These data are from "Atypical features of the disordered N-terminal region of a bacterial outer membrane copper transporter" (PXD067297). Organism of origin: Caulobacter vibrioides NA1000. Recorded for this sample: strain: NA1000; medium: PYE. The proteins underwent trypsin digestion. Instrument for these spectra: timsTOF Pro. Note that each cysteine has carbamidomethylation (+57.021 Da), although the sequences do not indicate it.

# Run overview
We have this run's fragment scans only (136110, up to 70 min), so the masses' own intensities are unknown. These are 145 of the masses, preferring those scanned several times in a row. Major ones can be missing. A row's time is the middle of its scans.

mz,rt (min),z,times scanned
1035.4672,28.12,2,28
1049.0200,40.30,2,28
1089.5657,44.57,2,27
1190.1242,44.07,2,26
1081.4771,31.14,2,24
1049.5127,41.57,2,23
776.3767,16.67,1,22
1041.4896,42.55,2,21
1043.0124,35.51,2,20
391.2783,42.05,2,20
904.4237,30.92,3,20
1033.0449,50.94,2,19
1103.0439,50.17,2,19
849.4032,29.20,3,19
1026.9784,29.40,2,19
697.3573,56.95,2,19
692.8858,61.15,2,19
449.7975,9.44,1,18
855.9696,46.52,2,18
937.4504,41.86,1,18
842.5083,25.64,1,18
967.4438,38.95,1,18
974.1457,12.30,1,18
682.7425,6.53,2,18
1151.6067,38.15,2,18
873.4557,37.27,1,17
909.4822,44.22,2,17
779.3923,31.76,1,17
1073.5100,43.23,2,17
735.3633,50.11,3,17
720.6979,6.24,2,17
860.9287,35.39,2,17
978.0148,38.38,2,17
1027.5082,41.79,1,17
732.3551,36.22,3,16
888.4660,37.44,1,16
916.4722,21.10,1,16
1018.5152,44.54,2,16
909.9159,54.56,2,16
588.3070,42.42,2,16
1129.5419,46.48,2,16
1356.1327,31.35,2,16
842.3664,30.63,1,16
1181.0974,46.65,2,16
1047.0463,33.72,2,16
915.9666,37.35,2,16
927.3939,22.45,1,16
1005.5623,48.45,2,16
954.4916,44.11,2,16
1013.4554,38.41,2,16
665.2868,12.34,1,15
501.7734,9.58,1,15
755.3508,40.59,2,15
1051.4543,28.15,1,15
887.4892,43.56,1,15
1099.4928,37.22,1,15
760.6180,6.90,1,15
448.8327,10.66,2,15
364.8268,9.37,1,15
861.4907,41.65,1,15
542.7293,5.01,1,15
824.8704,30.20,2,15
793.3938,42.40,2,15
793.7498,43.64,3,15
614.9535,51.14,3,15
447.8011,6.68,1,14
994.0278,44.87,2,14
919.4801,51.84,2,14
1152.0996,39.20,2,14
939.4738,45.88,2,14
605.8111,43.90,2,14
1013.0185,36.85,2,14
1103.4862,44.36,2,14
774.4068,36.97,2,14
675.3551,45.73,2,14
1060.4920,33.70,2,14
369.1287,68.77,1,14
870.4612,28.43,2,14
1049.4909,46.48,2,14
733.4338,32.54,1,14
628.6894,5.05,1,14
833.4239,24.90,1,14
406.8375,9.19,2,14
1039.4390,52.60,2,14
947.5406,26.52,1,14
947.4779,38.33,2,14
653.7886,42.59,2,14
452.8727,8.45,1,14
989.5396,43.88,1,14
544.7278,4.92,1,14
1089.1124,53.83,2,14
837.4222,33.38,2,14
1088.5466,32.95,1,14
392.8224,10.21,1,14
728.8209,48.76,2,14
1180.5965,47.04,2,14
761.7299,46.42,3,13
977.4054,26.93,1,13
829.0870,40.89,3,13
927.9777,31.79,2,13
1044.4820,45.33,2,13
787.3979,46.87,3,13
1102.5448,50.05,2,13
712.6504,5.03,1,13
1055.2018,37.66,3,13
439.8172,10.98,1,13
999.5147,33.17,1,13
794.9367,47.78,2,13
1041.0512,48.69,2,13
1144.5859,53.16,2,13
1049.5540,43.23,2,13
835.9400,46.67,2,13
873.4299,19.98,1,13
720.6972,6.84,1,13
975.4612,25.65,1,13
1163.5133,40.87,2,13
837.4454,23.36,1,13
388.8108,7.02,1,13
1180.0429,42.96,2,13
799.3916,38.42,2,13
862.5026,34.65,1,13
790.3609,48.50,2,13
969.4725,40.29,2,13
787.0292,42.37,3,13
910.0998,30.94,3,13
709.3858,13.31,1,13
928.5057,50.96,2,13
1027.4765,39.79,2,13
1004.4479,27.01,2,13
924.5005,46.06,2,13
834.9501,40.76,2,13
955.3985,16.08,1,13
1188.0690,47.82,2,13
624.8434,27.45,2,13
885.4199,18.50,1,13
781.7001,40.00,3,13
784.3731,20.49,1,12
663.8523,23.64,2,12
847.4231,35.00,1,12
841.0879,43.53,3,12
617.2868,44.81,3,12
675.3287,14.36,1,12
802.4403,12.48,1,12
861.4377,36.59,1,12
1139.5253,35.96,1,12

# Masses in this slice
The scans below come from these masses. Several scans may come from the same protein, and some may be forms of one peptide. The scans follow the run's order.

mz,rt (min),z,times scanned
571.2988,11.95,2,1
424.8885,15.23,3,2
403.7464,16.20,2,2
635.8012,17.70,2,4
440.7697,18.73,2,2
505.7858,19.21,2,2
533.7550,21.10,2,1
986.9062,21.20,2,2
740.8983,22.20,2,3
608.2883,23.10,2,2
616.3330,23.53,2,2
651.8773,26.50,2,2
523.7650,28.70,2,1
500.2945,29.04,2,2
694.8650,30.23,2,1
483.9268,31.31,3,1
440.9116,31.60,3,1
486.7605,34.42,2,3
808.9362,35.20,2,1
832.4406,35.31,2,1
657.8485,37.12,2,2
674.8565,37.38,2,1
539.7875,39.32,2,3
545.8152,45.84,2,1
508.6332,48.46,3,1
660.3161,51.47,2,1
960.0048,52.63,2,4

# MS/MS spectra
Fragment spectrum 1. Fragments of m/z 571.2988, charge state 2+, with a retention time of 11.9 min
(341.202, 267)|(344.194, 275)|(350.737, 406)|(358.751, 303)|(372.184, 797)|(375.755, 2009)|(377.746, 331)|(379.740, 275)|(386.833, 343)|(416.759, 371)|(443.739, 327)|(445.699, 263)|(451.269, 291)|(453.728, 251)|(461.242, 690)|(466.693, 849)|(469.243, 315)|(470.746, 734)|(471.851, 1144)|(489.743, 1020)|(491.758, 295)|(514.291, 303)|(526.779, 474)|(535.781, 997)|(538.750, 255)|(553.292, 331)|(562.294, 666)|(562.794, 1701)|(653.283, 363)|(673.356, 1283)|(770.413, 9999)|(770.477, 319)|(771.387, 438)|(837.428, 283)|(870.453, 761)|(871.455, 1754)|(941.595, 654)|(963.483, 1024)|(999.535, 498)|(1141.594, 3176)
Matched peaks: 344.194 (a4); 372.184 (b4); 469.243 (b5); 491.758 (y9-NH3^2); 526.779 (y10-H2O^2); 535.781 (y10^2); 562.294 (precursor-H2O^2); 562.794 (precursor-NH3^2); 653.283 (b7-H2O); 673.356 (y6); 770.413 (y7); 871.455 (y8); 999.535 (y9); 1141.594 (precursor)
Putative peptide: AAQTPSDAKPR (near certain)

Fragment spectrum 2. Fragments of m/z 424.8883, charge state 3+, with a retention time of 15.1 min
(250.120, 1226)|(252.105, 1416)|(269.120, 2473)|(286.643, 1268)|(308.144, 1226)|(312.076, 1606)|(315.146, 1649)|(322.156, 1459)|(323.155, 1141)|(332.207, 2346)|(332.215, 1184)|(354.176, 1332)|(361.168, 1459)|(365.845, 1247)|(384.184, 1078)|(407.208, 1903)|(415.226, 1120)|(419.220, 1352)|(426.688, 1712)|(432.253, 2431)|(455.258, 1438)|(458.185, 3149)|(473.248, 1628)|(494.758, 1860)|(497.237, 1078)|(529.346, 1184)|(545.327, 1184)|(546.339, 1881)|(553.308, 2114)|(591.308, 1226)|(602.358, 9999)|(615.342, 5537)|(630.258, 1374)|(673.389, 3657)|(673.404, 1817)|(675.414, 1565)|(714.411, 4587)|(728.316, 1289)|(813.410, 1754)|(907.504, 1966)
Matched peaks: 252.105 (b3); 415.226 (y4-NH3); 432.253 (y4); 602.358 (y6); 673.389 (y7); 728.316 (b8); 907.504 (y9)
Putative peptide: GGHNPHAGLAVSR (near certain)

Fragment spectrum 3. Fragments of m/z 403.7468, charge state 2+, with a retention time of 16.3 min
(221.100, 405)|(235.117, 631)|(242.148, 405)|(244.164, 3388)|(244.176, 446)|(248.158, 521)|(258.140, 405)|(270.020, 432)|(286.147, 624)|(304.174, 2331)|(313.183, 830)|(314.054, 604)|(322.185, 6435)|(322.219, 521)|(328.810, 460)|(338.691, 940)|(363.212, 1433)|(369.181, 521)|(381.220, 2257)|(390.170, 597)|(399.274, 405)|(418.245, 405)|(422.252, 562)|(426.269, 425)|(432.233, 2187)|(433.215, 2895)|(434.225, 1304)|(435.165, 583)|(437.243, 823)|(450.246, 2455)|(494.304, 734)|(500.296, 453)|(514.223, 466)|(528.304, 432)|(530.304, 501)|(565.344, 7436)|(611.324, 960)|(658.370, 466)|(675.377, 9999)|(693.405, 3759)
Matched peaks: 235.117 (internal HP); 242.148 (b2); 244.164 (y2); 313.183 (b3); 322.185 (b6-NH3^2); 338.691 (y6-NH3^2); 363.212 (y3-H2O); 381.220 (y3); 426.269 (b4); 450.246 (internal QALH); 494.304 (y4); 565.344 (y5); 693.405 (y6)
Putative peptide: LQALHPK (near certain)

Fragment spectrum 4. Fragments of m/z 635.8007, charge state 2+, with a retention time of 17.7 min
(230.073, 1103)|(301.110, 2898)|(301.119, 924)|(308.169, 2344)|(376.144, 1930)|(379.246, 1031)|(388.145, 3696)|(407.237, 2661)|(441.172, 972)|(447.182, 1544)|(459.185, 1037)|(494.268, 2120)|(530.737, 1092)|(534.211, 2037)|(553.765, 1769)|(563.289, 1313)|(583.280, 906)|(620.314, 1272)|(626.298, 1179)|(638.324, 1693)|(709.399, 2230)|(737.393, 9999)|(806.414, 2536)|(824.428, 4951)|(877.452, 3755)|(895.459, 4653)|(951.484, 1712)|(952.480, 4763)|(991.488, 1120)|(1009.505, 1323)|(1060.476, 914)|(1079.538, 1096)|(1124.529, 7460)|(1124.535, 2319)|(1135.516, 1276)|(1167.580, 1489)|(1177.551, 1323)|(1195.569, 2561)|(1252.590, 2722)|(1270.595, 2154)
Matched peaks: 301.110 (y4-H2O); 308.169 (b3); 376.144 (y5); 379.246 (a4); 407.237 (b4); 447.182 (y6); 494.268 (b5); 534.211 (y7); 553.765 (b13-H2O^2); 563.289 (b6-H2O); 620.314 (b7-H2O); 638.324 (b7); 709.399 (a8); 737.393 (b8); 806.414 (b9-H2O); 824.428 (b9); 877.452 (b10-H2O); 895.459 (b10); 952.480 (b11); 991.488 (b12-H2O); 1009.505 (b12); 1124.535 (b13); 1177.551 (b14-H2O); 1195.569 (b14); 1270.595 (precursor)
Putative peptide: LGHVSSGVSAGGDAG (near certain)

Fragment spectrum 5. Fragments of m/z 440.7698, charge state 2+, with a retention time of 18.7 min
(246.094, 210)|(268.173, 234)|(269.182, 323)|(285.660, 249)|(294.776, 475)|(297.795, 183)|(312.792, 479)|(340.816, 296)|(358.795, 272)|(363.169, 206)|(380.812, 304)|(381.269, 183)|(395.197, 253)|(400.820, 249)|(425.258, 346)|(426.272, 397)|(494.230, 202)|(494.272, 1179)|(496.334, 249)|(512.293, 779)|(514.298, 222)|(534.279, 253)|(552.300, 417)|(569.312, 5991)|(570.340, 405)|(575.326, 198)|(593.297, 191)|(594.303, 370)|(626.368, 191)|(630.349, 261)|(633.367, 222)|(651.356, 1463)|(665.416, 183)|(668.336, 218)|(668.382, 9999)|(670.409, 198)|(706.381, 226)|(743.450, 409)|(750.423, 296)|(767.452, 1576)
Matched peaks: 425.258 (y3); 512.293 (y4); 569.312 (y5); 575.326 (b6-H2O); 651.356 (y6-NH3); 668.382 (y6); 750.423 (y7-NH3); 767.452 (y7)
Putative peptide: IVVGSHIR (near certain)

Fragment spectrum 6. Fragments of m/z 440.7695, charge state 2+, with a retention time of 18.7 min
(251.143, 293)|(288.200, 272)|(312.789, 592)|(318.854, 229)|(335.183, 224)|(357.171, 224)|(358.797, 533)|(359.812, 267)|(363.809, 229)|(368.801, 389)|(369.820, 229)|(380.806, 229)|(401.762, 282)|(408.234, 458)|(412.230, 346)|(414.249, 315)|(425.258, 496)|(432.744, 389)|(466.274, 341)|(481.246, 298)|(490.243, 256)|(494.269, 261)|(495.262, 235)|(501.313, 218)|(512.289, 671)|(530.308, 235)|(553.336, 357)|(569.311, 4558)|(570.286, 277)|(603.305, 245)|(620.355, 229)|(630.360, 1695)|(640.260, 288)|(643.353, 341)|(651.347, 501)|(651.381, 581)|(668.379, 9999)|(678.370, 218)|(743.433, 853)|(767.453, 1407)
Same precursor as scan 5 and at about the same time. Recurring here: that scan's y3, y4, y5, y6 and y7.
Matched peaks: 288.200 (y2); 408.234 (y3-NH3); 425.258 (y3); 495.262 (y4-NH3); 512.289 (y4); 569.311 (y5); 651.347 (y6-NH3); 668.379 (y6); 767.453 (y7)
Putative peptide: IVVGSHIR (near certain)

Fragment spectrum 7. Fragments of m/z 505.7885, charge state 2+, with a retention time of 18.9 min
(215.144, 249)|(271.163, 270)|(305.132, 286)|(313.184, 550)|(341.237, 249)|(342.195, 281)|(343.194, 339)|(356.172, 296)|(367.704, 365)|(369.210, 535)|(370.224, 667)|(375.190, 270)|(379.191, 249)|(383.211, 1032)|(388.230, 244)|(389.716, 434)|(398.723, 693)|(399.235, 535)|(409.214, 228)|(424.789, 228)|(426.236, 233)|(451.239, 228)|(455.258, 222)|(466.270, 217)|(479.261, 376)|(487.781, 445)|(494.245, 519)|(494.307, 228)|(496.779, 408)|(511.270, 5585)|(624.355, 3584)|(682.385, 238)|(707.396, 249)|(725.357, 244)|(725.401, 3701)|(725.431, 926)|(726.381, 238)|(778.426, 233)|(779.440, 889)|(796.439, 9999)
Matched peaks: 313.184 (internal IGAA); 343.194 (internal ATIG); 369.210 (b4-H2O); 383.211 (y3); 389.716 (y8-H2O^2); 398.723 (y8^2); 494.245 (y5-NH3); 496.779 (precursor-H2O^2); 511.270 (y5); 624.355 (y6); 707.396 (y7-H2O); 725.401 (y7); 778.426 (y8-H2O); 796.439 (y8)
Putative peptide: TIATIGAAHR (near certain)

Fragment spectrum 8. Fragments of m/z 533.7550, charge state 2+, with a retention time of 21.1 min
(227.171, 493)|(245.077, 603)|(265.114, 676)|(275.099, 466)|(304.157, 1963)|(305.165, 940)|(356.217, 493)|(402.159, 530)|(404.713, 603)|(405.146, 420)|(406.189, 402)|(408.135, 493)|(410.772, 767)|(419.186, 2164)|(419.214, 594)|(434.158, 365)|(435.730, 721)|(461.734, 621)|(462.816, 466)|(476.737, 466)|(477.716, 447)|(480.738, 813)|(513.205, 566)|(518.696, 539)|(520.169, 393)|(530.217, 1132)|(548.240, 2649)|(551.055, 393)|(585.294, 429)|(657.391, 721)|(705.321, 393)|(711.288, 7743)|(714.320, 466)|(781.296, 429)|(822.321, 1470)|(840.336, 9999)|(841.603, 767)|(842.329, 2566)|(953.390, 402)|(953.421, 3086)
Matched peaks: 227.171 (b2); 245.077 (internal ED); 304.157 (y2); 356.217 (b3); 402.159 (y3-NH3); 408.135 (internal YED); 419.186 (y3); 530.217 (y4-H2O); 548.240 (y4); 711.288 (y5); 822.321 (y6-H2O); 840.336 (y6); 953.421 (y7)
Putative peptide: LIEYEDER (near certain)

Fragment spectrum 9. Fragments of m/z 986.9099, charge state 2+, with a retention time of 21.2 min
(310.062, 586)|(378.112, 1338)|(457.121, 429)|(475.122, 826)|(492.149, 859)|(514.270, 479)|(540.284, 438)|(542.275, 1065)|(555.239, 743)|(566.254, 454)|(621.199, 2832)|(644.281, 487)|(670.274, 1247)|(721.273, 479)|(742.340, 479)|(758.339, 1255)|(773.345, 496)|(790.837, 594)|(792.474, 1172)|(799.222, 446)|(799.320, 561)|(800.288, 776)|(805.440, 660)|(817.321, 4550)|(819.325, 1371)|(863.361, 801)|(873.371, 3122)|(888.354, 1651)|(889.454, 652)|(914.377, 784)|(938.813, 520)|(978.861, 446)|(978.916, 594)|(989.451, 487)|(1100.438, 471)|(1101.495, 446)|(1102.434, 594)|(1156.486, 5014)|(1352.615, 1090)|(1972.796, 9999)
Matched peaks: 378.112 (y3); 475.122 (y4-NH3); 492.149 (y4); 542.275 (b4); 555.239 (internal PVEND); 621.199 (y5); 758.339 (b6); 799.320 (y7-H2O); 800.288 (y7-NH3); 817.321 (y7); 873.371 (b7); 888.354 (y8); 1100.438 (y10); 1156.486 (b10); 1352.615 (b12); 1972.796 (precursor)
Putative peptide: LHQYSEDPDAPVENDDE (near certain)

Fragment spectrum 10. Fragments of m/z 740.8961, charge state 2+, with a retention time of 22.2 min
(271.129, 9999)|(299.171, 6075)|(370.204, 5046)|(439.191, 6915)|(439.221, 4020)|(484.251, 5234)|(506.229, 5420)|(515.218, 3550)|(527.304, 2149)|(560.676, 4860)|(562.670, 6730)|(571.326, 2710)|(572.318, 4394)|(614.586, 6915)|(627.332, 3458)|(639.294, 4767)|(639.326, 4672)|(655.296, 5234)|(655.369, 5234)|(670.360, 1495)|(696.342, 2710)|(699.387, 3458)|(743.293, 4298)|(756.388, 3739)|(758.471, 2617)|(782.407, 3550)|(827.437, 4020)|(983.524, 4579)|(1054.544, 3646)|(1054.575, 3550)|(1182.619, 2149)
Matched peaks: 299.171 (b3); 571.326 (y5); 699.387 (y6); 756.388 (y7); 782.407 (b9); 827.437 (y8); 983.524 (y10); 1054.575 (y11); 1182.619 (y12)
Putative peptide: AVQQAGVAGQPADLR (near certain)

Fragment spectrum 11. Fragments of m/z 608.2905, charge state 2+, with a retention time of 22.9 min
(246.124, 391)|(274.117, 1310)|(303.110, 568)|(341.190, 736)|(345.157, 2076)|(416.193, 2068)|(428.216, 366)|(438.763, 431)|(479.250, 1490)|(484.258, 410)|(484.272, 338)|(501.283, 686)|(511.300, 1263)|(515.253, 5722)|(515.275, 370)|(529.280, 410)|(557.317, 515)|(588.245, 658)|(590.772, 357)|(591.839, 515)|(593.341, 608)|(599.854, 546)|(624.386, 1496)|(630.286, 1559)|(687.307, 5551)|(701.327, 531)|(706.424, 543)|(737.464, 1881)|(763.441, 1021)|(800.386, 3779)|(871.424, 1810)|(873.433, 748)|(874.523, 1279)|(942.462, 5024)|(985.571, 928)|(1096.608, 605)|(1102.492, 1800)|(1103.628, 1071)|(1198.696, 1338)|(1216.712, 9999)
Matched peaks: 246.124 (a2); 274.117 (b2); 303.110 (internal CAA); 345.157 (b3); 416.193 (b4); 501.283 (a5); 515.253 (y4); 529.280 (b5); 630.286 (y5); 687.307 (y6); 701.327 (b7); 800.386 (y7); 871.424 (y8); 942.462 (y9); 1102.492 (y10)
Putative peptide: LCAALGDPQDR (near certain)

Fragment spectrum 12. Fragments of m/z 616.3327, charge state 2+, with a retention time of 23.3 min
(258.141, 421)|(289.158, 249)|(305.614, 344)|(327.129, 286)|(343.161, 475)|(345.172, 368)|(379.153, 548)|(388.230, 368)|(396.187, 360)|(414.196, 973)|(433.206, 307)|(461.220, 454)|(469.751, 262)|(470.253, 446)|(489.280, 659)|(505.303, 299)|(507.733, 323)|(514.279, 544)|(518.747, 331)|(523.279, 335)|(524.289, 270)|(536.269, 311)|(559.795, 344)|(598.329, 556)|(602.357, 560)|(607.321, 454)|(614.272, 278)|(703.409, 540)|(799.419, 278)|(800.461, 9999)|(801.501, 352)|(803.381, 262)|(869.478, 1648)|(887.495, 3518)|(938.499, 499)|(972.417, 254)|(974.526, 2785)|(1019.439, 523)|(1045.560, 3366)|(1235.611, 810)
Matched peaks: 258.141 (b3); 289.158 (y2); 343.161 (internal ASSP); 345.172 (b4); 388.230 (y3); 414.196 (b5-H2O); 489.280 (y4); 514.279 (y10-H2O^2); 523.279 (y10^2); 602.357 (y5); 607.321 (precursor-H2O^2); 703.409 (y6); 800.461 (y7); 869.478 (y8-H2O); 887.495 (y8); 974.526 (y9); 1045.560 (y10)
Putative peptide: SVASSPTLTVNR (near certain)

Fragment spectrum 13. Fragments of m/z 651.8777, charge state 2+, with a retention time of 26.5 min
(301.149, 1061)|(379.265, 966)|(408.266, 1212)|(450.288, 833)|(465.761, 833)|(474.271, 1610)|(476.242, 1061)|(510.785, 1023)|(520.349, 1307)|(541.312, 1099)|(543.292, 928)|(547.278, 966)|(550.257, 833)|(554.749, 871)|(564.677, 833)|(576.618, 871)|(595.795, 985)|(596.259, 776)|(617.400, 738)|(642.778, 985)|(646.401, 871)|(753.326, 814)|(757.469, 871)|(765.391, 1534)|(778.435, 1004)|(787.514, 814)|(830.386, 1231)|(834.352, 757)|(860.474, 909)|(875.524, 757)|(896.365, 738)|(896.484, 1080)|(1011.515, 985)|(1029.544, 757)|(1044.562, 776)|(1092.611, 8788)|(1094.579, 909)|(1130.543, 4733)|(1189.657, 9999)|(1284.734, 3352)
Matched peaks: 301.149 (y3-NH3); 476.242 (y5); 520.349 (b5); 541.312 (b11-H2O^2); 547.278 (y6); 765.391 (y8-H2O); 896.484 (y9); 1092.611 (y11); 1189.657 (y12)
Putative peptide: LPPVIHVAGTNGK (near certain)

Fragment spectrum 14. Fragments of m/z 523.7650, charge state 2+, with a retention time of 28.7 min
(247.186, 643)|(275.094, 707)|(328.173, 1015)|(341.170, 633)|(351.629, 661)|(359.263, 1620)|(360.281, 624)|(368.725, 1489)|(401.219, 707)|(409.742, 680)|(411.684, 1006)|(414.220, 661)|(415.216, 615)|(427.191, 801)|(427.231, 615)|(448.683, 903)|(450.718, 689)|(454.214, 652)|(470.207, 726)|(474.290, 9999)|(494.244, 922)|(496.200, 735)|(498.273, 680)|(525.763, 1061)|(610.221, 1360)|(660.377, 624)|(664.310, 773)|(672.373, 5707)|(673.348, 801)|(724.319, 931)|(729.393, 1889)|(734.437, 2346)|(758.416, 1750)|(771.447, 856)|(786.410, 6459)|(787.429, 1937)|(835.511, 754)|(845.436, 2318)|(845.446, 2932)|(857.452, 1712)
Matched peaks: no ion series assigned
Putative peptide: unknown

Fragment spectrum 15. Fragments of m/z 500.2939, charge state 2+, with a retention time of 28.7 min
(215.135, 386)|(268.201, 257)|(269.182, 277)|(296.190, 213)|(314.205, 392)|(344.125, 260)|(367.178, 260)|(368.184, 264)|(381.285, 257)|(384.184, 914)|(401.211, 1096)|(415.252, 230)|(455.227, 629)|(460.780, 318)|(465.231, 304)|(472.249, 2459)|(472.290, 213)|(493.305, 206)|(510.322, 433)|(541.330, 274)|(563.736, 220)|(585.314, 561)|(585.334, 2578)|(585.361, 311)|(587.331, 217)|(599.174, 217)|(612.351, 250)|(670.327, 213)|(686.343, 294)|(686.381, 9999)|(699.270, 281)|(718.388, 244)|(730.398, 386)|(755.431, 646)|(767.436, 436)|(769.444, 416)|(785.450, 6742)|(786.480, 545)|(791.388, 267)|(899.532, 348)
Matched peaks: 215.135 (b2); 314.205 (b3); 384.184 (y3-NH3); 401.211 (y3); 415.252 (b4); 455.227 (y4-NH3); 472.249 (y4); 510.322 (b5-H2O); 585.334 (y5); 686.381 (y6); 767.436 (y7-H2O); 785.450 (y7)
Putative peptide: TLVTLAPER (near certain)

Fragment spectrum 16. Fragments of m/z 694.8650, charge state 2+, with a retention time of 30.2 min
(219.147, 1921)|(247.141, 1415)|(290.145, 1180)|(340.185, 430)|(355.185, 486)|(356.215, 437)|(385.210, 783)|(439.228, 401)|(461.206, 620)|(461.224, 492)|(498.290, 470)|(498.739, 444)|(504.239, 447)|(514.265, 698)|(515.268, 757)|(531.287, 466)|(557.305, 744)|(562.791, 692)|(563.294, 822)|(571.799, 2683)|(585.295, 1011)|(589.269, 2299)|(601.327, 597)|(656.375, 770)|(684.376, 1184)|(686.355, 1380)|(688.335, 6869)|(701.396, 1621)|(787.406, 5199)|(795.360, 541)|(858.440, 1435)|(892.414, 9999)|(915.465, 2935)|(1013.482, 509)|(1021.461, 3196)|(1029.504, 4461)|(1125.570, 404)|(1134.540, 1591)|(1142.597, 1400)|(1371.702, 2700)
Matched peaks: 219.147 (a2); 247.141 (b2); 290.145 (y2); 461.206 (y4); 514.265 (b5-NH3); 531.287 (b5); 562.791 (y11-H2O^2); 563.294 (y11-NH3^2); 571.799 (y11^2); 585.295 (b6-NH3); 589.269 (y5); 684.376 (b7-NH3); 686.355 (precursor-NH3^2); 688.335 (y6); 701.396 (b7); 787.406 (y7); 858.440 (y8); 915.465 (y9); 1029.504 (y10); 1125.570 (y11-NH3); 1142.597 (y11)
Putative peptide: FVLNGAVVQNGDR (near certain)
Likely co-fragmented peptide: LAALEPYQVDDR, charge 2, m/z 695.35; its peaks: 498.290 (b5); 504.239 (y4); 795.360 (y6); 892.414 (y7); 1021.461 (y8); 1134.540 (y9)

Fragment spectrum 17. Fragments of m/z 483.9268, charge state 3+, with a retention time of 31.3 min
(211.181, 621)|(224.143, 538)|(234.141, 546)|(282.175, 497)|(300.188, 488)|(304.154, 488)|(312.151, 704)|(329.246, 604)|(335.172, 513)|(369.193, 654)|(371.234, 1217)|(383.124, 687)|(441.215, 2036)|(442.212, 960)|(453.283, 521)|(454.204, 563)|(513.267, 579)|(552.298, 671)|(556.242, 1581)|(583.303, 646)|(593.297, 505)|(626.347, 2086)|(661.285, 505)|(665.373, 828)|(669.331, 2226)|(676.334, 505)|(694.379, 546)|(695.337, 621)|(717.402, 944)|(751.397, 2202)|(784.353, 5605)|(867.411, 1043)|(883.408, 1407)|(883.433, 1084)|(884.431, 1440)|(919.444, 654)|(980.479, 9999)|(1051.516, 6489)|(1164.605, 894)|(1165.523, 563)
Matched peaks: 335.172 (y5^2); 441.215 (y3); 442.212 (y7^2); 556.242 (y4); 669.331 (y5); 784.353 (y6); 883.433 (y7); 980.479 (y8); 1051.516 (y9); 1164.605 (y10)
Putative peptide: VSVIAPVDLDHRE (near certain)

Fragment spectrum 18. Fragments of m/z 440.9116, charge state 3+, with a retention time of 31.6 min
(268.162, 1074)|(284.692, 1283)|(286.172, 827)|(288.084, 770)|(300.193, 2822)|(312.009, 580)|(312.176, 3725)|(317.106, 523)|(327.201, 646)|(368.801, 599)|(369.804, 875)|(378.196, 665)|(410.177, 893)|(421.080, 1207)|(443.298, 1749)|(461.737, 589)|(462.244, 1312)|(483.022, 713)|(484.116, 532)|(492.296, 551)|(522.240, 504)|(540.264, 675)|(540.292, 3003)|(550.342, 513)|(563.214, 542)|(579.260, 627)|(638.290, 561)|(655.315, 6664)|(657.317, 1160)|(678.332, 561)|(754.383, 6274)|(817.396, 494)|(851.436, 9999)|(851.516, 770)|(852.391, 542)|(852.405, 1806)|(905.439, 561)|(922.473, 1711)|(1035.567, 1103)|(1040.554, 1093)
Against scan 17, the neutral mass is about 129.05 Da lighter. Moved by the same mass: that scan's y3 to 312.176 (y2 here), y5 to 540.292 (y4 here), y6 to 655.315 (y5 here), y7 to 754.383 (y6 here), y8 to 851.436 (y7 here).
Matched peaks: 268.162 (b3-H2O); 286.172 (b3); 300.193 (internal SVI); 312.176 (y2); 410.177 (y3-NH3); 461.737 (y8^2); 540.264 (internal PVDLD); 540.292 (y4); 638.290 (y5-NH3); 655.315 (y5); 754.383 (y6); 851.436 (y7); 905.439 (y8-NH3); 922.473 (y8); 1035.567 (y9)
Putative peptide: VSVIAPVDLDHR (near certain)

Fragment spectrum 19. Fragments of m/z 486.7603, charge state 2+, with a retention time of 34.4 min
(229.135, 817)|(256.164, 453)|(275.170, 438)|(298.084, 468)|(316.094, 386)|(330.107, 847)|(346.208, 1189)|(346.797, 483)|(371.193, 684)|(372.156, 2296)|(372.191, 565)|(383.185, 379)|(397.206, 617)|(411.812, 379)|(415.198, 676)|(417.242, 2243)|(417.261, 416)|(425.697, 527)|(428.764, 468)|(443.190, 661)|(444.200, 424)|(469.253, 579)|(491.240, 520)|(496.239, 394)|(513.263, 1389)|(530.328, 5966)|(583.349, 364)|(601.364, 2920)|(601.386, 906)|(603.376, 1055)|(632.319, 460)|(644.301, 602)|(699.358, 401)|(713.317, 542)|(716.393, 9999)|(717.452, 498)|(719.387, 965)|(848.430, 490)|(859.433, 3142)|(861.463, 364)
Matched peaks: 372.156 (b3); 417.242 (y3); 443.190 (b4); 530.328 (y4); 583.349 (y5-H2O); 601.364 (y5); 699.358 (y6-NH3); 716.393 (y6)
Putative peptide: QQDAIIER (very likely)

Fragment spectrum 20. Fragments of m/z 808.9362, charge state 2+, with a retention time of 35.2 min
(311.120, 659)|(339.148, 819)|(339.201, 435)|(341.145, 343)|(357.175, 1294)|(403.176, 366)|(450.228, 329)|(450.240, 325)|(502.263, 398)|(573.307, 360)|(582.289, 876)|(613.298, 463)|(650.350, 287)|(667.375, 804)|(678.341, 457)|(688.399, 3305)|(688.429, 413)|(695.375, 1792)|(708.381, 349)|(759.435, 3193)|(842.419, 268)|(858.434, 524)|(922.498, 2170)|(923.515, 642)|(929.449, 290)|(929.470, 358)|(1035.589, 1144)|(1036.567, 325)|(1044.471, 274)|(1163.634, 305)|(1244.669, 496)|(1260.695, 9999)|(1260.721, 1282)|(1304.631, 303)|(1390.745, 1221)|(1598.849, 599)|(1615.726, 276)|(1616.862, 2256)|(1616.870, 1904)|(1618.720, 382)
Matched peaks: 339.201 (internal PQI); 341.145 (internal NEP); 357.175 (b3); 502.263 (internal PQIY); 582.289 (b5); 667.375 (a6); 678.341 (b6-NH3); 688.399 (y6); 695.375 (b6); 759.435 (y7); 858.434 (b7); 922.498 (y8); 929.470 (b8); 1035.589 (y9); 1163.634 (y10); 1260.695 (y11); 1616.862 (precursor)
Putative peptide: LNEPQIYAPTTLTR (very likely)

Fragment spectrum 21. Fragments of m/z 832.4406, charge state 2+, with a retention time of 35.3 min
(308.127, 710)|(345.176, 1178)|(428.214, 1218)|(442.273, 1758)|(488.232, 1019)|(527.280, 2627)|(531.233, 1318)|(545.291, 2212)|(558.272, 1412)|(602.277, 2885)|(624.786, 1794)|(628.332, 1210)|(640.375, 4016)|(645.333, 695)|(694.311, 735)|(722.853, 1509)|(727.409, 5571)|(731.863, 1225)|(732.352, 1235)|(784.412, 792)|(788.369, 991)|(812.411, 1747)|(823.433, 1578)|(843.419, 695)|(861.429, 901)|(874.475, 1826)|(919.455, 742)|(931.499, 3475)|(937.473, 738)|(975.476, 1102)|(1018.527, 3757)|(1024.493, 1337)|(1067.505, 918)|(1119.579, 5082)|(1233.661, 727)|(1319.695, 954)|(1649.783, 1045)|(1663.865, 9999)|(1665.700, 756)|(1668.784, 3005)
Matched peaks: 345.176 (b4); 442.273 (y4); 527.280 (b6-H2O); 545.291 (b6); 628.332 (b7-H2O); 640.375 (y6); 727.409 (y7); 823.433 (precursor-H2O^2); 874.475 (y8); 919.455 (b10-H2O); 931.499 (y9); 1018.527 (y10); 1024.493 (b11); 1119.579 (y11); 1319.695 (y13); 1663.865 (precursor)
Putative peptide: TSGVSLTSGFSPTPVAR (near certain)

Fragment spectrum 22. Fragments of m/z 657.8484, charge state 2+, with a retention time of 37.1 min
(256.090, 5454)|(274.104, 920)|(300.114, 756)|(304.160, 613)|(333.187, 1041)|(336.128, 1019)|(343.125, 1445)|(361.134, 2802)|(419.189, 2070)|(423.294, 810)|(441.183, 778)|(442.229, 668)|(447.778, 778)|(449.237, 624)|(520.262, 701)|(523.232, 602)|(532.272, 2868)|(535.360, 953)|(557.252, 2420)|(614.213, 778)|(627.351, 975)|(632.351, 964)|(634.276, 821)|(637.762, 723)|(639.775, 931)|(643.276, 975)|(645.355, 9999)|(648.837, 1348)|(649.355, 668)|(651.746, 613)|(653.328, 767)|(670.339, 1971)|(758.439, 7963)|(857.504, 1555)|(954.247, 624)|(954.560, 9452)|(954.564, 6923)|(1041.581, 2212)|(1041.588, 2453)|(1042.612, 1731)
Matched peaks: 256.090 (b3-H2O); 274.104 (b3); 304.160 (y2); 343.125 (b4-H2O); 361.134 (b4); 419.189 (y3); 423.294 (internal PVII); 532.272 (y4); 557.252 (b6); 627.351 (y5-H2O); 645.355 (y5); 648.837 (precursor-H2O^2); 670.339 (b7); 758.439 (y6); 857.504 (y7); 954.560 (y8); 1041.588 (y9)
Putative peptide: DSASPVIILDRE (near certain)

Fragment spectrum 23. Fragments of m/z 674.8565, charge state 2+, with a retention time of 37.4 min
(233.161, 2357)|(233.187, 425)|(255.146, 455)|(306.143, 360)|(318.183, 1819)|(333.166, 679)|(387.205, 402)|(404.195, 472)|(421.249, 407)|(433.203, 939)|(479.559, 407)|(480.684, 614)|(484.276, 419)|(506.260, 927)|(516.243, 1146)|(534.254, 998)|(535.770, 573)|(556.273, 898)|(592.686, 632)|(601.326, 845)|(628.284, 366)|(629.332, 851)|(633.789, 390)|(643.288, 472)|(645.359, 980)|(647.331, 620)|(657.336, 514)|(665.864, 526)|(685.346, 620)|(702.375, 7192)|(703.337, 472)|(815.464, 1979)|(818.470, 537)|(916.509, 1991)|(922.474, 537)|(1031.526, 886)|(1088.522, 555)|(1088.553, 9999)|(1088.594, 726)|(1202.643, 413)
Matched peaks: 233.161 (a2); 318.183 (b3); 433.203 (b4); 506.260 (a5); 516.243 (b5-H2O); 534.254 (b5); 535.770 (y11-H2O^2); 601.326 (y12^2); 629.332 (b6-H2O); 645.359 (y6); 647.331 (b6); 665.864 (precursor-H2O^2); 685.346 (y7-NH3); 702.375 (y7); 815.464 (y8); 916.509 (y9); 1031.526 (y10); 1088.553 (y11)
Putative peptide: FLGDTIGQIAGEK (near certain)

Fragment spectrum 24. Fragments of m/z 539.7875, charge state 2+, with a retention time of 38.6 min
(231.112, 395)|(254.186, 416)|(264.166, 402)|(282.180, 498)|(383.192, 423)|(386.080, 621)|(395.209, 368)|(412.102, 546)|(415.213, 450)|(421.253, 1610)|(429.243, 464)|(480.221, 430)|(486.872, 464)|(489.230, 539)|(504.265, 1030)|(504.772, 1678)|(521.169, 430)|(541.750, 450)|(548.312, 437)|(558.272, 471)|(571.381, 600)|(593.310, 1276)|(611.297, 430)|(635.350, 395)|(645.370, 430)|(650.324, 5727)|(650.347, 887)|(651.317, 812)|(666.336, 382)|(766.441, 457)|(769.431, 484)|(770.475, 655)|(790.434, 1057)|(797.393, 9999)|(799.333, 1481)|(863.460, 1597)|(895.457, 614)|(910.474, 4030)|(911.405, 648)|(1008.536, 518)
Matched peaks: 254.186 (a3); 264.166 (b3-H2O); 282.180 (b3); 421.253 (y3); 429.243 (b4); 504.265 (y9^2); 593.310 (y5); 650.324 (y6); 797.393 (y7); 910.474 (y8)
Putative peptide: APIFGGDFVR (near certain)

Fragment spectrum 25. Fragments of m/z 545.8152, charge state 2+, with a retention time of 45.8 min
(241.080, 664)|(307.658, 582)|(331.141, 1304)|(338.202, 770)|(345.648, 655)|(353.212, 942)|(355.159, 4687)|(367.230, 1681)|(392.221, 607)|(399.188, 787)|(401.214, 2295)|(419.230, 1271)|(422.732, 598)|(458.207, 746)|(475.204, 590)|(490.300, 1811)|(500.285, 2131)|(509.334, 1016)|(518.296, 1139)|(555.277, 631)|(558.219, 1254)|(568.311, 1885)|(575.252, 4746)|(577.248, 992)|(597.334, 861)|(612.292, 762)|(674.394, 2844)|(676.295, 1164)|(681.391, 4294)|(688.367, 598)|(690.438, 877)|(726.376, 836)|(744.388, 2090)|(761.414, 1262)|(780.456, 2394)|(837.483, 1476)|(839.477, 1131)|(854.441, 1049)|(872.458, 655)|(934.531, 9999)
Matched peaks: 568.311 (y5); 681.391 (y6); 780.456 (y7); 837.483 (y8); 934.531 (y9)
Putative peptide: GVPGVLGLHIE (near certain)

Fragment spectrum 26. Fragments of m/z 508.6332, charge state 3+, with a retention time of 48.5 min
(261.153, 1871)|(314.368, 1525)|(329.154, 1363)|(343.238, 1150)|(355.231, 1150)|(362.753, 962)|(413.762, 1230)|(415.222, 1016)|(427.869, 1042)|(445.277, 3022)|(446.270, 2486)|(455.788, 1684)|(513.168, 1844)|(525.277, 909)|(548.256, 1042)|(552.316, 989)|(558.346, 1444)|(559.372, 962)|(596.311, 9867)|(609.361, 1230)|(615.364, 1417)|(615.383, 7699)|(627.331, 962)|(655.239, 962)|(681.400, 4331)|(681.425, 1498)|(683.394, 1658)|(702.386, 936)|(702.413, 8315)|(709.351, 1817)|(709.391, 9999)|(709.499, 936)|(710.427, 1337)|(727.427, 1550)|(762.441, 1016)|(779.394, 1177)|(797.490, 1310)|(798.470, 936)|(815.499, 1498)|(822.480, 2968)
Matched peaks: 261.153 (y2); 329.154 (b3); 355.231 (internal GLLA); 445.277 (y4); 455.788 (y9-H2O^2); 525.277 (b5); 596.311 (b6); 615.383 (y6); 681.400 (a7); 702.413 (y7); 709.391 (b7); 797.490 (y8-H2O); 798.470 (y8-NH3); 815.499 (y8); 822.480 (b8)
Putative peptide: DGRPVALISGLLANK (near certain)

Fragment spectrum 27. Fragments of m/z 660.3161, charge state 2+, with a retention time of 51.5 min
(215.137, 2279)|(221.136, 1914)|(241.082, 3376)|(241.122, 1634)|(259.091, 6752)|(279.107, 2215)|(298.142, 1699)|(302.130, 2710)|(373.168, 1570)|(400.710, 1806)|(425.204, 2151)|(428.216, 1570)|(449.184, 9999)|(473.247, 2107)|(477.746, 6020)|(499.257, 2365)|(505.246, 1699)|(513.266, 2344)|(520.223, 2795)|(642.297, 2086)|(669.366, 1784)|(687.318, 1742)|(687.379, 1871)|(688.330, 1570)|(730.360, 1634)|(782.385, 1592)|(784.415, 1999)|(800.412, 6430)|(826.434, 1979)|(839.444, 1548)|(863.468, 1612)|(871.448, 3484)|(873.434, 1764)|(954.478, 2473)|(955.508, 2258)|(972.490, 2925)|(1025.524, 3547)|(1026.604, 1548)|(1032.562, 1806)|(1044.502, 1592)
Matched peaks: no ion series assigned
Putative peptide: no peptide assigned

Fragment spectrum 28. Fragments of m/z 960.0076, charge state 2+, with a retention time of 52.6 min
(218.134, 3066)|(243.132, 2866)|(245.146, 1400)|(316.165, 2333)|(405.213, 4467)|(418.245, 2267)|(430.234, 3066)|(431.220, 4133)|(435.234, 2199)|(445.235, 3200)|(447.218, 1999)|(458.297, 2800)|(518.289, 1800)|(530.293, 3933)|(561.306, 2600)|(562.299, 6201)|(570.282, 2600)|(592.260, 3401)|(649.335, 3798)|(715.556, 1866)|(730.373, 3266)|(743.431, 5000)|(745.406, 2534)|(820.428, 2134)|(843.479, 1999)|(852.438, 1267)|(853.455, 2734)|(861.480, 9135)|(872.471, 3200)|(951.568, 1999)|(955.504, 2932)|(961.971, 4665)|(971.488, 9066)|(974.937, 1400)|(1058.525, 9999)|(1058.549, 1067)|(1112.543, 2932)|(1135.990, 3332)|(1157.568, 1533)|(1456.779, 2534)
Matched peaks: 316.165 (b3); 562.299 (b5); 649.335 (b6); 730.373 (y7); 843.479 (b8-H2O); 861.480 (b8); 971.488 (y10); 1058.525 (y11); 1456.779 (y15)
Putative peptide: FAPFVSLVSPGSNAADLAR (likely)

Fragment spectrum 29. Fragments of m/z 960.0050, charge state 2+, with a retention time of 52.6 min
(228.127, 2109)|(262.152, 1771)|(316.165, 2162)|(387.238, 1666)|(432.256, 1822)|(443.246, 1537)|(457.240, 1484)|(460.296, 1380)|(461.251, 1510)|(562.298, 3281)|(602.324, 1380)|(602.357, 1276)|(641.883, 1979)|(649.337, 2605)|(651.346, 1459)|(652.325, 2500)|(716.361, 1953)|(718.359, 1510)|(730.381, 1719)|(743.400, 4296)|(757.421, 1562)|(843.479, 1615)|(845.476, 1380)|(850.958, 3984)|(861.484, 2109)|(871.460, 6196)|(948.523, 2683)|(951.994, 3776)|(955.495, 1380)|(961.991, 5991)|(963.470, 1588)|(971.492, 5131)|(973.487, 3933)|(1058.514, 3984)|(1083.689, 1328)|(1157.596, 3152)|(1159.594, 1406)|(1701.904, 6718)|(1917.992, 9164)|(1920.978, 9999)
Matched peaks: 316.165 (b3); 457.240 (y4-NH3); 562.298 (b5); 649.337 (b6); 730.381 (y7); 843.479 (b8-H2O); 850.958 (y17^2); 861.484 (b8); 948.523 (b9); 971.492 (y10); 1058.514 (y11); 1157.596 (y12)
Putative peptide: FAPFVSLVSPGSNAADLAR (very likely)

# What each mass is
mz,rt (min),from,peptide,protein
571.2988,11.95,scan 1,AAQTPSDAKPR,N-acetylglucosamine-6-phosphate deacetylase (A0A0H3C4P8)
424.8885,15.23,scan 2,GGHNPHAGLAVSR,Dihydrofolate synthase/folylpolyglutamate synthase (A0A0H3CDY1)
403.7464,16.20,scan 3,LQALHPK,Dihydrofolate synthase/folylpolyglutamate synthase (A0A0H3CDY1)
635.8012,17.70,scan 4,LGHVSSGVSAGGDAG,flbT
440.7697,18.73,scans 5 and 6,IVVGSHIR,TonB-dependent outer membrane receptor (A0A0H3CBJ1)
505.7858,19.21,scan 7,TIATIGAAHR,N-acetylglucosamine-6-phosphate deacetylase (A0A0H3C4P8)
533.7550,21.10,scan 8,LIEYEDER,flbT
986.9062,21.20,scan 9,LHQYSEDPDAPVENDDE,HATPase superfamily protein (A0A0H3C7A1)
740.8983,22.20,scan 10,AVQQAGVAGQPADLR,TonB-dependent outer membrane receptor (A0A0H3CBJ1)
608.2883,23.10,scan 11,LCAALGDPQDR,Dihydrofolate synthase/folylpolyglutamate synthase (A0A0H3CDY1)
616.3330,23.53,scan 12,SVASSPTLTVNR,TonB-dependent outer membrane receptor (A0A0H3CBJ1)
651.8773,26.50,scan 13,LPPVIHVAGTNGK,Dihydrofolate synthase/folylpolyglutamate synthase (A0A0H3CDY1)
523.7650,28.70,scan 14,no label,-
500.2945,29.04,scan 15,TLVTLAPER,N-acetylglucosamine-6-phosphate deacetylase (A0A0H3C4P8)
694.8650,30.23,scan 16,FVLNGAVVQNGDR,flbT
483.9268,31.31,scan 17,VSVIAPVDLDHRE,Dihydrofolate synthase/folylpolyglutamate synthase (A0A0H3CDY1)
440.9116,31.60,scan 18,VSVIAPVDLDHR,Dihydrofolate synthase/folylpolyglutamate synthase (A0A0H3CDY1)
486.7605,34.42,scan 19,QQDAIIER,HATPase superfamily protein (A0A0H3C7A1)
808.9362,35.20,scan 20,LNEPQIYAPTTLTR,TonB-dependent outer membrane receptor (A0A0H3CBJ1)
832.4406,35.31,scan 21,TSGVSLTSGFSPTPVAR,TonB-dependent outer membrane receptor (A0A0H3CBJ1)
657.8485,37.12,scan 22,DSASPVIILDRE,TonB-dependent outer membrane receptor (A0A0H3CBJ1)
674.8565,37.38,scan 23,FLGDTIGQIAGEK,Dihydrofolate synthase/folylpolyglutamate synthase (A0A0H3CDY1)
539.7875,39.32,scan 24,APIFGGDFVR,TonB-dependent outer membrane receptor (A0A0H3CBJ1)
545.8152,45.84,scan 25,GVPGVLGLHIE,N-acetylglucosamine-6-phosphate deacetylase (A0A0H3C4P8)
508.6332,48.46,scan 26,DGRPVALISGLLANK,Dihydrofolate synthase/folylpolyglutamate synthase (A0A0H3CDY1)
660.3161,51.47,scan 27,no label,-
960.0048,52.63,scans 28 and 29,FAPFVSLVSPGSNAADLAR,TonB-dependent outer membrane receptor (A0A0H3CBJ1)

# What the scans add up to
- Scans 1, 7, 15 and 25: 4 peptides of N-acetylglucosamine-6-phosphate deacetylase (CCNA_00452, A0A0H3C4P8). These scans cover residues 35-45, 77-86, 119-129 and 165-173 of its 378 residues.
- Scans 2, 3, 11, 13, 17, 18, 23 and 26: 8 peptides of Dihydrofolate synthase/folylpolyglutamate synthase (CCNA_03655, A0A0H3CDY1). These scans cover residues 15-21, 33-56, 159-184, 315-327 and 336-350 of its 437 residues.
- Scans 4, 8 and 16: 3 peptides of Probable flagellum biosynthesis repressor protein FlbT (flbT, B8H5S2). These scans cover residues 13-25 and 119-141 of its 141 residues.
- Scans 5, 6, 10, 12, 20, 21, 22, 24 and 29: 8 peptides of TonB-dependent outer membrane receptor (CCNA_02792, A0A0H3CBJ1). These scans cover residues 166-173, 177-188, 466-477, 640-656, 672-681, 736-749, 820-838 and 915-929 of its 1028 residues. Scan 28 may belong here too.
- Scans 9 and 19: 2 peptides of HATPase superfamily protein (CCNA_01083, A0A0H3C7A1). These scans cover residues 173-189 and 562-569 of its 663 residues.